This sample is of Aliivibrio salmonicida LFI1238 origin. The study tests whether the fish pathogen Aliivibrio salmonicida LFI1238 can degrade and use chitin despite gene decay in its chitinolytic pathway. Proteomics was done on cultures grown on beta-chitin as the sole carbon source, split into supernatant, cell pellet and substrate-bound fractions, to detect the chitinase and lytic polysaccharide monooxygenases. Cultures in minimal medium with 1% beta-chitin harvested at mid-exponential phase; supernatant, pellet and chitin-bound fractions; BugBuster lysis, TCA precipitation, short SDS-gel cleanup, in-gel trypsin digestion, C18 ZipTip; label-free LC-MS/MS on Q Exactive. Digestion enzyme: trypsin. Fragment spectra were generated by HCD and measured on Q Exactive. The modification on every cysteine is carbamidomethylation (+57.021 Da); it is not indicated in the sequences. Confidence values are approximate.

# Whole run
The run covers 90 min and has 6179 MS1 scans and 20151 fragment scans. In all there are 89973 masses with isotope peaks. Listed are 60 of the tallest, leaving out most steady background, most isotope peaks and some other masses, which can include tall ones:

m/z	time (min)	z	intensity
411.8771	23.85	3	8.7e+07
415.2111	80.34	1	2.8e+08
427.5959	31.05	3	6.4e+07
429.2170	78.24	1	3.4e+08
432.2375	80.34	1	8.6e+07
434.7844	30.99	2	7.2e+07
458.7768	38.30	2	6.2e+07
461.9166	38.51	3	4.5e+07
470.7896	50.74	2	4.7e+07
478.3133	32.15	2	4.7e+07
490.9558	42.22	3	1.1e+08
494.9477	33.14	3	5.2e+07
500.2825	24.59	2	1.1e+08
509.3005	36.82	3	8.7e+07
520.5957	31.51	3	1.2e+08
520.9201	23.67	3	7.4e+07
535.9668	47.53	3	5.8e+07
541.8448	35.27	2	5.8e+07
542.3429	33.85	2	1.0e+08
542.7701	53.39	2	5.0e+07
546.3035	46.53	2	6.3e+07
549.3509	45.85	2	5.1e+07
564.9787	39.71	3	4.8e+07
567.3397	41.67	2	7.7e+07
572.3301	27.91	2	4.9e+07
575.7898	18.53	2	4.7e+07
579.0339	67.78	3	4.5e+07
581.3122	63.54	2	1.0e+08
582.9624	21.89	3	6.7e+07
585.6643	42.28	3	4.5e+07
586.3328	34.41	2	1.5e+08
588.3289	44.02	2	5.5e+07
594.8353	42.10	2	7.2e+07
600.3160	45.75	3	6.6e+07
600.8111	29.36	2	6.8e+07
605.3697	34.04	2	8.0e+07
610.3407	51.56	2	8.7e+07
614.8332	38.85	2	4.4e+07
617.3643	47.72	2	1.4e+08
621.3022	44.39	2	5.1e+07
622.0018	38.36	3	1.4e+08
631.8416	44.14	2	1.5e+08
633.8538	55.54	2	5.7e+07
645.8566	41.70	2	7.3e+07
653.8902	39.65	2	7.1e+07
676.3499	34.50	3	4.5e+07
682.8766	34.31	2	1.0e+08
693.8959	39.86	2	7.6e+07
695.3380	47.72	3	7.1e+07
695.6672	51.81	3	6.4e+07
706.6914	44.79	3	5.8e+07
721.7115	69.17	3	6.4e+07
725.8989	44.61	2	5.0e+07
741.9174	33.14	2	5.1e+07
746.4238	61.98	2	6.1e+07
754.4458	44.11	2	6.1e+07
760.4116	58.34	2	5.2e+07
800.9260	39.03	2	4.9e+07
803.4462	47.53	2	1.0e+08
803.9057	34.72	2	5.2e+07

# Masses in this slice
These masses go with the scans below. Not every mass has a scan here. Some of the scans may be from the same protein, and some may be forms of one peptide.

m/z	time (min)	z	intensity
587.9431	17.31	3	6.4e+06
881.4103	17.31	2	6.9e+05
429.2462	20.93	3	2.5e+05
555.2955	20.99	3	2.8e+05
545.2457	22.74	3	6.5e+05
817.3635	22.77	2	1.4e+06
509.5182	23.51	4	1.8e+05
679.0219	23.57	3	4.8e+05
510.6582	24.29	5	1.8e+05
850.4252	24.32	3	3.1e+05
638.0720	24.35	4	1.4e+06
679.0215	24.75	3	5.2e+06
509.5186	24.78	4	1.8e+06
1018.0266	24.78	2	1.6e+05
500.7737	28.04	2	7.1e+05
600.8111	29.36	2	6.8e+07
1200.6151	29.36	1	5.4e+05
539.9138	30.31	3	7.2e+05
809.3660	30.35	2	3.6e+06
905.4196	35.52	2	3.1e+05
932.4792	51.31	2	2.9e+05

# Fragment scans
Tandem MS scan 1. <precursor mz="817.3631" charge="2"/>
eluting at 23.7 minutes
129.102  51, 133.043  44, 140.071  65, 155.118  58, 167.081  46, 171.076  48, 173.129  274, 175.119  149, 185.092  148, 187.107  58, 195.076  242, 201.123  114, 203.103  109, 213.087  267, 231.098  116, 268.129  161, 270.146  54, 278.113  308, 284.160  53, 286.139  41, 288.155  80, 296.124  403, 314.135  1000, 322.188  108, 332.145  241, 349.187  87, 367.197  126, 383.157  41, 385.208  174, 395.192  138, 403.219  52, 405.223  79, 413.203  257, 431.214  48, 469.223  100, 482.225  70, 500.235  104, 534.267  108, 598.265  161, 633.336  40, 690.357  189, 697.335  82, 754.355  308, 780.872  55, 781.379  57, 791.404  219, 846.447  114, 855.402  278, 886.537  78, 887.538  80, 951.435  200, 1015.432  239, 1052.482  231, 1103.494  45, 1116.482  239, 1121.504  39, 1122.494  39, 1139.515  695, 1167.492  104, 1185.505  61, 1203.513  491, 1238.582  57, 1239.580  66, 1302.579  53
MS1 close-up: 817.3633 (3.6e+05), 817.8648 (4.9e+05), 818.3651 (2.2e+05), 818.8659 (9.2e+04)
Top candidate: ETTVSTCTGVEM[Oxidation]FR, 0.99
Annotated peaks: 133.043 Imm-C(cam); 173.129 internal TV-CO; 175.119 y(1); 187.107 internal VS; 201.123 internal TV; 203.103 a(2); 213.087 b(2)-H2O; 231.098 b(2); 268.129 internal GVE-H2O; 270.146 internal TVS-H2O; 286.139 internal GVE; 288.155 internal TVS; 314.135 b(3)-H2O; 322.188 y(2); 332.145 b(3); 403.219 a(4); 405.223 y(3)-CH4SO; 413.203 b(4)-H2O; 431.214 b(4); 469.223 y(3); 500.235 b(5)-H2O; 534.267 y(4)-CH4SO; 598.265 y(4); 633.336 y(5)-CH4SO; 690.357 y(6)-CH4SO; 697.335 y(5); 754.355 y(6); 791.404 y(7)-CH4SO; 855.402 y(7); 951.435 y(8)-CH4SO; 1015.432 y(8); 1052.482 y(9)-CH4SO; 1116.482 y(9); 1139.515 y(10)-CH4SO; 1185.505 y(10)-H2O; 1203.513 y(10); 1238.582 y(11)-CH4SO; 1239.580 y(11)-CH4SO 13C; 1302.579 y(11)

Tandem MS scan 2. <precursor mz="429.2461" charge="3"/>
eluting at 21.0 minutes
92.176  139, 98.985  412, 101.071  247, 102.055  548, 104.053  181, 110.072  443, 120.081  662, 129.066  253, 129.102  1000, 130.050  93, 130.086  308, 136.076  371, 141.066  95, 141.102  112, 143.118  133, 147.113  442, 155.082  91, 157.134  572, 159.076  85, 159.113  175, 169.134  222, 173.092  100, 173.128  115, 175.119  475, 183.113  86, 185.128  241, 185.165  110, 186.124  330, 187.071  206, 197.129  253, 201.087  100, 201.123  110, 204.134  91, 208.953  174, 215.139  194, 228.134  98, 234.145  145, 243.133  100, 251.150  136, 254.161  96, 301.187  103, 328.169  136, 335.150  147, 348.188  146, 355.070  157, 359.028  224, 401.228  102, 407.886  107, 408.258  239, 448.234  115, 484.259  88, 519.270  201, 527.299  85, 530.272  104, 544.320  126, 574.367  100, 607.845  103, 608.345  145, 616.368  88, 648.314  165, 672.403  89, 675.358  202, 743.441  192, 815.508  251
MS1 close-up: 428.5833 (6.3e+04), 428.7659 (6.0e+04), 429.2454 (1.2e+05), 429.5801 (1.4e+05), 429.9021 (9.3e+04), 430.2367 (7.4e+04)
Top candidate: AGENVGALLRGTK, 0.90
Annotated peaks: 101.071 a(2); 102.055 Imm-E; 129.066 b(2); 129.102 y(1)-H2O; 130.086 y(1)-NH3; 147.113 y(1); 408.258 y(8)^2; 574.367 y(5); 607.845 y(12)^2; 608.345 y(12)^2 13C; 815.508 y(8)
Probably mixed in: AKPVMIEAICR [z=3] - 175.119 y(1); 335.150 y(2); 448.234 y(3); 519.270 y(4); 527.299 b(5); 648.314 y(5)

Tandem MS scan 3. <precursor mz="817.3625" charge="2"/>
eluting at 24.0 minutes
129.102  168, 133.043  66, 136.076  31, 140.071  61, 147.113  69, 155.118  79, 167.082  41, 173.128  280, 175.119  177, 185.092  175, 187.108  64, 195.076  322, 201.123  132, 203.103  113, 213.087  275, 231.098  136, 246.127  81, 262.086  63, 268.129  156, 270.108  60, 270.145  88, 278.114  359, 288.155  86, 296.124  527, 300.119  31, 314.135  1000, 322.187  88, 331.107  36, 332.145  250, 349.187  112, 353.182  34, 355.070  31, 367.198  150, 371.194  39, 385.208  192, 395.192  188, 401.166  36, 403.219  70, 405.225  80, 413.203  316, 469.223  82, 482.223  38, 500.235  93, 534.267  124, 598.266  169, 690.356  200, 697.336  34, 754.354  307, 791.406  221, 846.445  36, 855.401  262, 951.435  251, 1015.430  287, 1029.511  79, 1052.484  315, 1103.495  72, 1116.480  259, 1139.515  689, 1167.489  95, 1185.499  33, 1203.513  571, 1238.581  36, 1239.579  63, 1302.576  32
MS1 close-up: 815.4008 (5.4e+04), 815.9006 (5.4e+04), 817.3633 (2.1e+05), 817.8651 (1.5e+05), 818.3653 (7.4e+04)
Same precursor as scan 1 and at about the same time. Shared peaks include scan 1's y(4), y(5), y(6), y(7), y(8), y(9), y(10) and y(11).
Top candidate: ETTVSTCTGVEM[Oxidation]FR, 0.99
Annotated peaks: 133.043 Imm-C(cam); 173.128 internal TV-CO; 175.119 y(1); 187.108 internal VS; 201.123 internal TV; 203.103 a(2); 213.087 b(2)-H2O; 231.098 b(2); 262.086 internal TC; 270.145 internal TVS-H2O; 288.155 internal TVS; 314.135 b(3)-H2O; 322.187 y(2); 332.145 b(3); 405.225 y(3)-CH4SO; 413.203 b(4)-H2O; 469.223 y(3); 500.235 b(5)-H2O; 534.267 y(4)-CH4SO; 598.266 y(4); 690.356 y(6)-CH4SO; 697.336 y(5); 754.354 y(6); 791.406 y(7)-CH4SO; 855.401 y(7); 951.435 y(8)-CH4SO; 1015.430 y(8); 1052.484 y(9)-CH4SO; 1116.480 y(9); 1139.515 y(10)-CH4SO; 1185.499 y(10)-H2O; 1203.513 y(10); 1238.581 y(11)-CH4SO; 1302.576 y(11)

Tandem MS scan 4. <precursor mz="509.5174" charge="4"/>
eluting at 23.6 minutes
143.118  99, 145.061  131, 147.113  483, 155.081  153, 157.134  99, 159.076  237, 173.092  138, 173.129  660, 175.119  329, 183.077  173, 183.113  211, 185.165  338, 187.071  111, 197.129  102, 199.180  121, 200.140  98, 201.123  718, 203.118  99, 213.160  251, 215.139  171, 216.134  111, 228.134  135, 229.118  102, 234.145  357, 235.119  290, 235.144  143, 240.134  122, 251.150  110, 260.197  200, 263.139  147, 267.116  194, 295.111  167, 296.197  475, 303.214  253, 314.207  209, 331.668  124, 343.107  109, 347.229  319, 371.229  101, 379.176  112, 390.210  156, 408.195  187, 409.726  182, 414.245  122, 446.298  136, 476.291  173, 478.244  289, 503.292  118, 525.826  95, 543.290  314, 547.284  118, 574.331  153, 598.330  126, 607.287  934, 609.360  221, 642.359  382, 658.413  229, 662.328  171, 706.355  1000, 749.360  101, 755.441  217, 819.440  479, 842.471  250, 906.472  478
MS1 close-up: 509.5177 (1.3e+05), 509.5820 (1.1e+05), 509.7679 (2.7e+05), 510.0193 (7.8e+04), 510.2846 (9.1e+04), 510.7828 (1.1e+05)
Top candidate: GSINPHTKFESEVYVLSK, 0.90
Annotated peaks: 145.061 b(2); 147.113 y(1); 215.139 y(4)-NH3^2; 216.134 y(2)-H2O; 234.145 y(2); 240.134 b(3)-H2O; 347.229 y(3); 446.298 y(4); 609.360 y(5)
Probably mixed in: ISIVEVM[Oxidation]GR [z=2] - 175.119 y(1); 201.123 b(2); 314.207 b(3); 379.176 y(3); 478.244 y(4); 607.287 y(5); 706.355 y(6); 819.440 y(7); 906.472 y(8)

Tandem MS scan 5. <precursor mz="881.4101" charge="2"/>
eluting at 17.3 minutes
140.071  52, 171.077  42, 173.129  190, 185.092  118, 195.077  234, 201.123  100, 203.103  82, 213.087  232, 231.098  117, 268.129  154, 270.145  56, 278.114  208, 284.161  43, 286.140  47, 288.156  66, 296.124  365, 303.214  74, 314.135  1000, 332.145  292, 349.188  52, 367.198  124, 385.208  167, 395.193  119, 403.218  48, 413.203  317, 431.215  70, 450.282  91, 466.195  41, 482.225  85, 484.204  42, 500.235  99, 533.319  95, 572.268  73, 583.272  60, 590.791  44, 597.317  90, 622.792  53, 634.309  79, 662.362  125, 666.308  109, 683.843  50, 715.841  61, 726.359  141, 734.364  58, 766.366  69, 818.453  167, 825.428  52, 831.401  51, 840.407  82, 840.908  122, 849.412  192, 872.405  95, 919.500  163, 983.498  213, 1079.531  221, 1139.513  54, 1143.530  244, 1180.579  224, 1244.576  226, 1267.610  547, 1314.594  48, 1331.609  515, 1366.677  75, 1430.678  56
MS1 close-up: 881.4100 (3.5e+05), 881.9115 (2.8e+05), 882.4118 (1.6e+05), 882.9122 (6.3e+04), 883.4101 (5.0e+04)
Against scan 1, the neutral mass is about 128.09 Da heavier. The peaks in common include scan 1's b(2), b(3) and b(4). Shifted by that mass: scan 1's y(1) to 303.214 (y(2) here), y(2) to 450.282 (y(3) here), y(3) to 597.317 (y(4) here), y(4) to 726.359 (y(5) here), y(5) to 825.428 (y(6) here).
Top candidate: ETTVSTCTGVEM[Oxidation]FRK, 0.99
Annotated peaks: 173.129 internal TV-CO; 201.123 internal TV; 203.103 a(2); 213.087 b(2)-H2O; 231.098 b(2); 268.129 internal GVE-H2O; 270.145 internal TVS-H2O; 286.140 internal GVE; 288.156 internal TVS; 303.214 y(2); 314.135 b(3)-H2O; 332.145 b(3); 403.218 a(4); 413.203 b(4)-H2O; 431.215 b(4); 450.282 y(3); 500.235 b(5)-H2O; 533.319 y(4)-CH4SO; 572.268 y(9)^2; 590.791 y(10)-CH4SO^2; 597.317 y(4); 622.792 y(10)^2; 634.309 y(11)-CH4SO^2; 662.362 y(5)-CH4SO; 666.308 y(11)^2; 683.843 y(12)-CH4SO^2; 715.841 y(12)^2; 726.359 y(5); 734.364 y(13)-CH4SO^2; 766.366 y(13)^2; 818.453 y(7)-CH4SO; 825.428 y(6); 849.412 precursor-CH4SO^2; 872.405 precursor-H2O^2; 919.500 y(8)-CH4SO; 983.498 y(8); 1079.531 y(9)-CH4SO; 1143.530 y(9); 1180.579 y(10)-CH4SO; 1244.576 y(10); 1267.610 y(11)-CH4SO; 1331.609 y(11); 1366.677 y(12)-CH4SO; 1430.678 y(12)

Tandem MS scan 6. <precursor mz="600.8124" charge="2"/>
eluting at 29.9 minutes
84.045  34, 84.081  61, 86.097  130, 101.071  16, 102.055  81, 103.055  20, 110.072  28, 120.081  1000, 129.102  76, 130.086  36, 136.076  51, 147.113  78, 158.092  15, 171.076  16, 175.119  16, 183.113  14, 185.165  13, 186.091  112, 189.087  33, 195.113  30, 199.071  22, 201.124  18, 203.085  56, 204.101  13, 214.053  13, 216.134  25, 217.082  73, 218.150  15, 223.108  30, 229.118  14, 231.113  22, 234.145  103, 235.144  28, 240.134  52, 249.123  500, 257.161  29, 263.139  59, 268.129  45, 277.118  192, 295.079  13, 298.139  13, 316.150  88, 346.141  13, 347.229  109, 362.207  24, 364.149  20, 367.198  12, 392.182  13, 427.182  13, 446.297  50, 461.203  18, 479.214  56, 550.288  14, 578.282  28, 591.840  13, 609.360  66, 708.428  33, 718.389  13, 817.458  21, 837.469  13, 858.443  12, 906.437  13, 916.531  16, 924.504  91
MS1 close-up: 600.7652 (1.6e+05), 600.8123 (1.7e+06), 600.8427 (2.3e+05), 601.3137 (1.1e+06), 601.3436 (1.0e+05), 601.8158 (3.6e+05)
Against scan 4, the neutral mass is about 834.43 Da lighter. Recurring here: that scan's y(1), y(2), y(3), y(4) and y(5).
Top candidate: FESEVYVLSK, 0.99
Annotated peaks: 84.045 Imm-E-H2O; 84.081 Imm-K-NH3; 86.097 Imm-L/I; 102.055 Imm-E; 120.081 Imm-F; 129.102 y(1)-H2O; 130.086 y(1)-NH3; 136.076 Imm-Y; 147.113 y(1); 183.113 internal LS-H2O; 189.087 internal ES-CO; 199.071 internal ES-H2O; 201.124 internal LS; 216.134 y(2)-H2O; 217.082 internal ES; 229.118 internal EV; 234.145 y(2); 235.144 internal VY-CO; 249.123 a(2); 263.139 internal VY; 277.118 b(2); 298.139 internal SEV-H2O; 316.150 internal SEV; 346.141 b(3)-H2O; 347.229 y(3); 362.207 internal VYV; 364.149 b(3); 392.182 internal EVY; 446.297 y(4); 479.214 internal SEVY; 609.360 y(5); 708.428 y(6); 837.469 y(7); 924.504 y(8)

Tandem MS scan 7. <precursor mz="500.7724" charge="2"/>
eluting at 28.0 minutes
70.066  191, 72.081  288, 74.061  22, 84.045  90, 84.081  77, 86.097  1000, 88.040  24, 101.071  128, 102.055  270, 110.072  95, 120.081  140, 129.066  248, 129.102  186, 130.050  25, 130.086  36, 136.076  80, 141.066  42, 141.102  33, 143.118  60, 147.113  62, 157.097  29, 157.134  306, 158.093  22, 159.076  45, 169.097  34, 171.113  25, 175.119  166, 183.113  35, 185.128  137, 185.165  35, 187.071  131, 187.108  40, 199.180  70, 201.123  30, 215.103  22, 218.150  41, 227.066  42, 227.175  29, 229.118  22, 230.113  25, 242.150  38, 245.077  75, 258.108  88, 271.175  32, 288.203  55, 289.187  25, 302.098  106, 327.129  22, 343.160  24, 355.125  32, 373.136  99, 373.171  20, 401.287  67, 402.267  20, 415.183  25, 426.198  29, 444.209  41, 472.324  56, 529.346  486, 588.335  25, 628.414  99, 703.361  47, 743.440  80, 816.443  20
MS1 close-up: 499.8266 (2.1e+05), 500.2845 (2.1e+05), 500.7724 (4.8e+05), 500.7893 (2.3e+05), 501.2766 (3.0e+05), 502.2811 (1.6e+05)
Top candidate: AGEN[Deamidated]VGALLR, 0.99
Annotated peaks: 72.081 Imm-V; 84.045 Imm-E-H2O; 86.097 Imm-L/I; 101.071 a(2); 102.055 Imm-E; 129.066 b(2); 129.102 internal VG-CO; 157.097 internal VG; 157.134 internal AL-CO; 158.093 y(1)-NH3; 159.076 internal GE-CO; 175.119 y(1); 185.128 internal AL; 187.071 internal GE; 187.108 internal N[Deamidated]V-CO; 199.180 internal LL-CO; 215.103 internal N[Deamidated]V; 227.066 internal EN[Deamidated]-H2O; 227.175 internal LL; 230.113 a(3); 242.150 internal GAL; 245.077 internal EN[Deamidated]; 258.108 b(3); 271.175 y(2)-NH3; 288.203 y(2); 302.098 internal GEN[Deamidated]; 343.160 internal N[Deamidated]VGA; 355.125 b(4)-H2O; 373.136 b(4); 401.287 y(3); 472.324 y(4); 529.346 y(5); 628.414 y(6); 743.440 y(7)

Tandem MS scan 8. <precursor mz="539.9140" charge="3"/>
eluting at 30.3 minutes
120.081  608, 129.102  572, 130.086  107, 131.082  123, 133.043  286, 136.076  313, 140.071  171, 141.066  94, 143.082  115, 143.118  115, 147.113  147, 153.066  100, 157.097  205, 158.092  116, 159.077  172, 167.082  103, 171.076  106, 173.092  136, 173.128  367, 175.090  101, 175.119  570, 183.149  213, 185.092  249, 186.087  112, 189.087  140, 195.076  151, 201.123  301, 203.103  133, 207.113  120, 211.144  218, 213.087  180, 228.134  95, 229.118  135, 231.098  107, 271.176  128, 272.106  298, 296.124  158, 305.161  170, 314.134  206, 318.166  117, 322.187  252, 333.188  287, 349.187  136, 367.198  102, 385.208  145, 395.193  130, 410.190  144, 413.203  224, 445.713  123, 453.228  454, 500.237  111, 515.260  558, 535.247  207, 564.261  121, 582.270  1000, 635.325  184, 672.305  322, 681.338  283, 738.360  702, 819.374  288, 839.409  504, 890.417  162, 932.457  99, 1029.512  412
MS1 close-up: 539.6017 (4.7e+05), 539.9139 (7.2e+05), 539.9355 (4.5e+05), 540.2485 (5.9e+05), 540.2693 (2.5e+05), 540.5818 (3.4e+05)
Against scan 3, this peptide measures about 15.99 Da lighter. Recurring here: scan 3's b(2), y(1) and y(2). Moved by the same mass: scan 3's y(3) to 453.228, y(4) to 582.270, y(5) to 681.338, y(6) to 738.360, y(7) to 839.409.
Top candidate: ETTVSTCTGVEMFR, 0.99
Annotated peaks: 120.081 Imm-F; 133.043 Imm-C(cam); 158.092 y(1)-NH3; 175.119 y(1); 203.103 a(2); 213.087 b(2)-H2O; 231.098 b(2); 305.161 y(2)-NH3; 314.134 b(3)-H2O; 322.187 y(2); 413.203 b(4)-H2O; 453.228 y(3); 500.237 b(5)-H2O; 564.261 y(4)-H2O; 582.270 y(4); 681.338 y(5); 738.360 y(6); 839.409 y(7)
Probably mixed in: GTMAGGLPLFHSDGTR [z=3] - 159.077 b(2); 333.188 y(3); 535.247 y(5); 672.305 y(6); 819.374 y(7); 932.457 y(8); 1029.512 y(9)

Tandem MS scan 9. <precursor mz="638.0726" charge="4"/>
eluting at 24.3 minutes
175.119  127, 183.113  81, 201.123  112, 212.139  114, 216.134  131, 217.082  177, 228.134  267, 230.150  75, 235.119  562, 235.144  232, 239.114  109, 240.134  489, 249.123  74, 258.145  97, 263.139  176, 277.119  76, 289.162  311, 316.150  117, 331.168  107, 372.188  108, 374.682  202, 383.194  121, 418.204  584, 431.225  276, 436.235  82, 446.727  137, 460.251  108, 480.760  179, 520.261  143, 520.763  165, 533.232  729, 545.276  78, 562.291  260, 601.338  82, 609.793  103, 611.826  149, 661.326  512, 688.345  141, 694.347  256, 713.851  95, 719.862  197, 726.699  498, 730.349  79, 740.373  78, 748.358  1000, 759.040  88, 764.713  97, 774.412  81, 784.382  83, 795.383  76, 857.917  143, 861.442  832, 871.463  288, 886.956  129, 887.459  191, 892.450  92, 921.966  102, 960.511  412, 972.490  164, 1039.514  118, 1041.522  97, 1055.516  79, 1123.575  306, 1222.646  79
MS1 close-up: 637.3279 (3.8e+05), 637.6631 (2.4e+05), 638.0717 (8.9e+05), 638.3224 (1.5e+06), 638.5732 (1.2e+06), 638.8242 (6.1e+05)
Against scan 4, the neutral mass is about 514.22 Da heavier. Moved by the same mass: scan 4's y(1) to 661.326 (y(6) here), y(2) to 748.358 (y(7) here), y(3) to 861.442 (y(8) here), y(4) to 960.511 (y(9) here), y(5) to 1123.575 (y(10) here).
Top candidate: GSINPHTKFESEVYVLSKDEGGR, 0.99
Annotated peaks: 175.119 y(1); 183.113 internal SI-H2O; 201.123 internal SI; 216.134 internal SK; 217.082 internal ES; 228.134 internal IN; 230.150 a(3); 235.119 internal PH; 235.144 internal VY-CO; 239.114 internal HT; 240.134 b(3)-H2O; 249.123 internal FE-CO; 258.145 b(3); 263.139 internal VY; 277.119 internal FE; 289.162 y(3); 316.150 internal SEV; 331.168 y(6)^2; 372.188 b(4); 374.682 y(7)^2; 418.204 y(4); 431.225 y(8)^2; 480.760 y(9)^2; 533.232 y(5); 562.291 y(10)^2; 611.826 y(11)^2; 661.326 y(6); 694.347 y(18)^3; 713.851 b(13)^2; 719.862 y(13)^2; 726.699 y(19)^3; 730.349 y(7)-H2O; 740.373 internal PHTKFE; 748.358 y(7); 764.713 y(20)^3; 784.382 y(14)^2; 795.383 b(14)^2; 857.917 y(15)^2; 861.442 y(8); 892.450 b(16)-H2O^2; 921.966 y(16)^2; 960.511 y(9); 972.490 y(17)^2; 1123.575 y(10); 1222.646 y(11)

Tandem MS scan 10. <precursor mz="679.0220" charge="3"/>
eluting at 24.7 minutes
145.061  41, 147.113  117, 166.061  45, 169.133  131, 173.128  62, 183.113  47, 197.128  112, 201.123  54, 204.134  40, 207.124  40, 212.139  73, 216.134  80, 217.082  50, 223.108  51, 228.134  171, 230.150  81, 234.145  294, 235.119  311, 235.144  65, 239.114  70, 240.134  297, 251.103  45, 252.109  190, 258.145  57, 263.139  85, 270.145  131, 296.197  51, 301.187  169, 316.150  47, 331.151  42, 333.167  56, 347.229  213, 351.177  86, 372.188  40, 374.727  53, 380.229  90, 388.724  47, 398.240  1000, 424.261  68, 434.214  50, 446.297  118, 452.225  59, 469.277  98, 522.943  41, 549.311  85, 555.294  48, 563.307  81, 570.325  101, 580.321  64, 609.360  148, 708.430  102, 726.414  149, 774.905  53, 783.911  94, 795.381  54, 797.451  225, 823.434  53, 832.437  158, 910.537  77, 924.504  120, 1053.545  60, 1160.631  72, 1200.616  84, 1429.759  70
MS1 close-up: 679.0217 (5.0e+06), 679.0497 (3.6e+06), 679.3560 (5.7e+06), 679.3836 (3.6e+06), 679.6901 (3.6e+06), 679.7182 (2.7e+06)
The same neutral mass as scan 4, in a different charge state. The peaks in common include scan 4's b(2), y(1), y(2), y(3), y(4) and y(5).
Top candidate: GSINPHTKFESEVYVLSK, 0.99
Annotated peaks: 145.061 b(2); 147.113 y(1); 216.134 y(2)-H2O; 230.150 a(3); 234.145 y(2); 240.134 b(3)-H2O; 258.145 b(3); 316.150 internal SEV; 347.229 y(3); 372.188 b(4); 446.297 y(4); 609.360 y(5); 708.430 y(6); 774.905 y(13)-H2O^2; 783.911 y(13)^2; 795.381 b(14)^2; 823.434 y(14)-H2O^2; 832.437 y(14)^2; 924.504 y(8); 1053.545 y(9); 1200.616 y(10); 1429.759 y(12)
Probably mixed in: HNVTKPVVSYIAGVTAPPGK [z=3] - 204.134 y(2); 252.109 b(2); 301.187 y(3); 351.177 b(3); 398.240 y(4); 452.225 b(4); 469.277 y(5); 570.325 y(6); 580.321 b(5); 726.414 y(8); 797.451 y(9); 910.537 y(10); 1160.631 y(12)

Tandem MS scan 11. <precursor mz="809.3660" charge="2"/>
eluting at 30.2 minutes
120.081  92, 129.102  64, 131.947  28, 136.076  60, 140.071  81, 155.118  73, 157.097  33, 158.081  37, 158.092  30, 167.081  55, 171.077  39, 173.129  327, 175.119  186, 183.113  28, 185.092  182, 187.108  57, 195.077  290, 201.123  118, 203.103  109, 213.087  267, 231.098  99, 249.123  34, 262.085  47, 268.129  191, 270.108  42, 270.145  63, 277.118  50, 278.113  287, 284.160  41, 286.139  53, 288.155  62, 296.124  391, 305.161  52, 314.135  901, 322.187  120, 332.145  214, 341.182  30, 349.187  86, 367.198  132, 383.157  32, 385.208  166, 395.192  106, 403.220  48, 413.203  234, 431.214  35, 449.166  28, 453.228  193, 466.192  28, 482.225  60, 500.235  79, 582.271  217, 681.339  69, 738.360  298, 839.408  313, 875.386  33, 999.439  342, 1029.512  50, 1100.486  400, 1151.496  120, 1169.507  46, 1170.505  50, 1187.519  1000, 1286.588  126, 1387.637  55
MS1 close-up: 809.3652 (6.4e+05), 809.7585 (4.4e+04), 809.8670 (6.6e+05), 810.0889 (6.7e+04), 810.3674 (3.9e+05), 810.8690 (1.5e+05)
Same neutral mass as scan 8, at another charge and at about the same time. Recurring here: that scan's b(2), y(1), y(2), y(3), y(4), y(5), y(6) and y(7).
Top candidate: ETTVSTCTGVEMFR, 0.99
Annotated peaks: 120.081 Imm-F; 129.102 internal GV-CO; 157.097 internal GV; 158.092 y(1)-NH3; 173.129 internal TV-CO; 175.119 y(1); 183.113 internal TV-H2O; 187.108 internal VS; 201.123 internal TV; 203.103 a(2); 213.087 b(2)-H2O; 231.098 b(2); 262.085 internal TC; 268.129 internal GVE-H2O; 270.145 internal TVS-H2O; 286.139 internal GVE; 288.155 internal TVS; 305.161 y(2)-NH3; 314.135 b(3)-H2O; 322.187 y(2); 332.145 b(3); 403.220 a(4); 413.203 b(4)-H2O; 431.214 b(4); 453.228 y(3); 500.235 b(5)-H2O; 582.271 y(4); 681.339 y(5); 738.360 y(6); 839.408 y(7); 999.439 y(8); 1100.486 y(9); 1169.507 y(10)-H2O; 1170.505 y(10)-H2O 13C; 1187.519 y(10); 1286.588 y(11); 1387.637 y(12)

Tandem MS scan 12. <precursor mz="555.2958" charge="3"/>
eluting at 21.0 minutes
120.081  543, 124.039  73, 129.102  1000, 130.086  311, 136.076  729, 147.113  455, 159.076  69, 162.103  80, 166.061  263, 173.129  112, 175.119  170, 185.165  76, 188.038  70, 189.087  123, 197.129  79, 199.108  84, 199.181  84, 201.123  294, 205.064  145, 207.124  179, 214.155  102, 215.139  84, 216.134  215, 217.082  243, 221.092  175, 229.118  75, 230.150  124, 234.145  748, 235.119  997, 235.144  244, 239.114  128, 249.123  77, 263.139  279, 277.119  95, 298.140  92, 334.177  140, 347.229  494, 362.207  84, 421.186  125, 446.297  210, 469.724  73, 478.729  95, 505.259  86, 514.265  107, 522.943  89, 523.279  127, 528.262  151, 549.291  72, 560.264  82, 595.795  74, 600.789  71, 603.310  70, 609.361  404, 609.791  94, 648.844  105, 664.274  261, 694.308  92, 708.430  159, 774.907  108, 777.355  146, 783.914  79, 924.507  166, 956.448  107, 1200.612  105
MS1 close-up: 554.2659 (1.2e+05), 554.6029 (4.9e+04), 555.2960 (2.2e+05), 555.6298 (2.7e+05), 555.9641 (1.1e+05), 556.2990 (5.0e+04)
Against scan 4, the neutral mass is about 371.17 Da lighter. Shared peaks include that scan's y(1), y(2), y(3), y(4) and y(5).
Top candidate: PHTKFESEVYVLSK, 0.99
Annotated peaks: 120.081 Imm-F; 129.102 y(1)-H2O; 130.086 y(1)-NH3; 136.076 Imm-Y; 147.113 y(1); 173.129 internal LS-CO; 189.087 internal ES-CO; 201.123 internal LS; 207.124 a(2); 215.139 y(4)-NH3^2; 216.134 y(2)-H2O; 217.082 internal ES; 229.118 internal EV; 230.150 internal TK; 234.145 y(2); 235.119 b(2); 235.144 internal VY-CO; 239.114 internal HT; 249.123 internal FE-CO; 263.139 internal VY; 277.119 internal FE; 347.229 y(3); 362.207 internal VYV; 446.297 y(4); 469.724 b(8)-H2O^2; 478.729 b(8)^2; 522.943 y(13)^3; 523.279 y(13)^3 13C; 528.262 b(9)^2; 549.291 precursor-H2O^3; 600.789 b(10)-H2O^2; 609.361 y(5); 609.791 b(10)^2; 708.430 y(6); 774.907 y(13)-H2O^2; 783.914 y(13)^2; 924.507 y(8); 956.448 b(8); 1200.612 y(10)

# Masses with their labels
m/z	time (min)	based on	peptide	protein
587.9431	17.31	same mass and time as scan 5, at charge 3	ETTVSTCTGVEM[Oxidation]FRK	tuf
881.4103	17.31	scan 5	ETTVSTCTGVEM[Oxidation]FRK	tuf
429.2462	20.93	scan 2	AGENVGALLRGTK	tuf
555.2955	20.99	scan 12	PHTKFESEVYVLSK	tuf
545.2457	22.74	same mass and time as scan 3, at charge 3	ETTVSTCTGVEM[Oxidation]FR	tuf
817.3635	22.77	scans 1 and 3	ETTVSTCTGVEM[Oxidation]FR	tuf
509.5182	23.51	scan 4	GSINPHTKFESEVYVLSK	tuf
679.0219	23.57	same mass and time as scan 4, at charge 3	GSINPHTKFESEVYVLSK	tuf
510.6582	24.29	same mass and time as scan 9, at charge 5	GSINPHTKFESEVYVLSKDEGGR	tuf
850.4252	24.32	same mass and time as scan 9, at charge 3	GSINPHTKFESEVYVLSKDEGGR	tuf
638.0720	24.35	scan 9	GSINPHTKFESEVYVLSKDEGGR	tuf
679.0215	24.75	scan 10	GSINPHTKFESEVYVLSK	tuf
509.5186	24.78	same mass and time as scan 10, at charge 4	GSINPHTKFESEVYVLSK	tuf
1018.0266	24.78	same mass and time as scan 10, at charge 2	GSINPHTKFESEVYVLSK	tuf
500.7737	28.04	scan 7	AGEN[Deamidated]VGALLR	tuf
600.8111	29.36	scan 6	FESEVYVLSK	tuf
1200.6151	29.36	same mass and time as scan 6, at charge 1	FESEVYVLSK	tuf
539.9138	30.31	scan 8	ETTVSTCTGVEMFR	tuf
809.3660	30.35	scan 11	ETTVSTCTGVEMFR	tuf
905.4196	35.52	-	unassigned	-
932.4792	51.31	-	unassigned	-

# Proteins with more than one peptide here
- Scans 1, 2, 3, 4, 5, 6, 7, 8, 9, 10, 11 and 12: 8 peptides of Elongation factor Tu (tuf, B6ENS0). These scans cover residues 250-264, 271-283 and 297-319 of its 394 residues.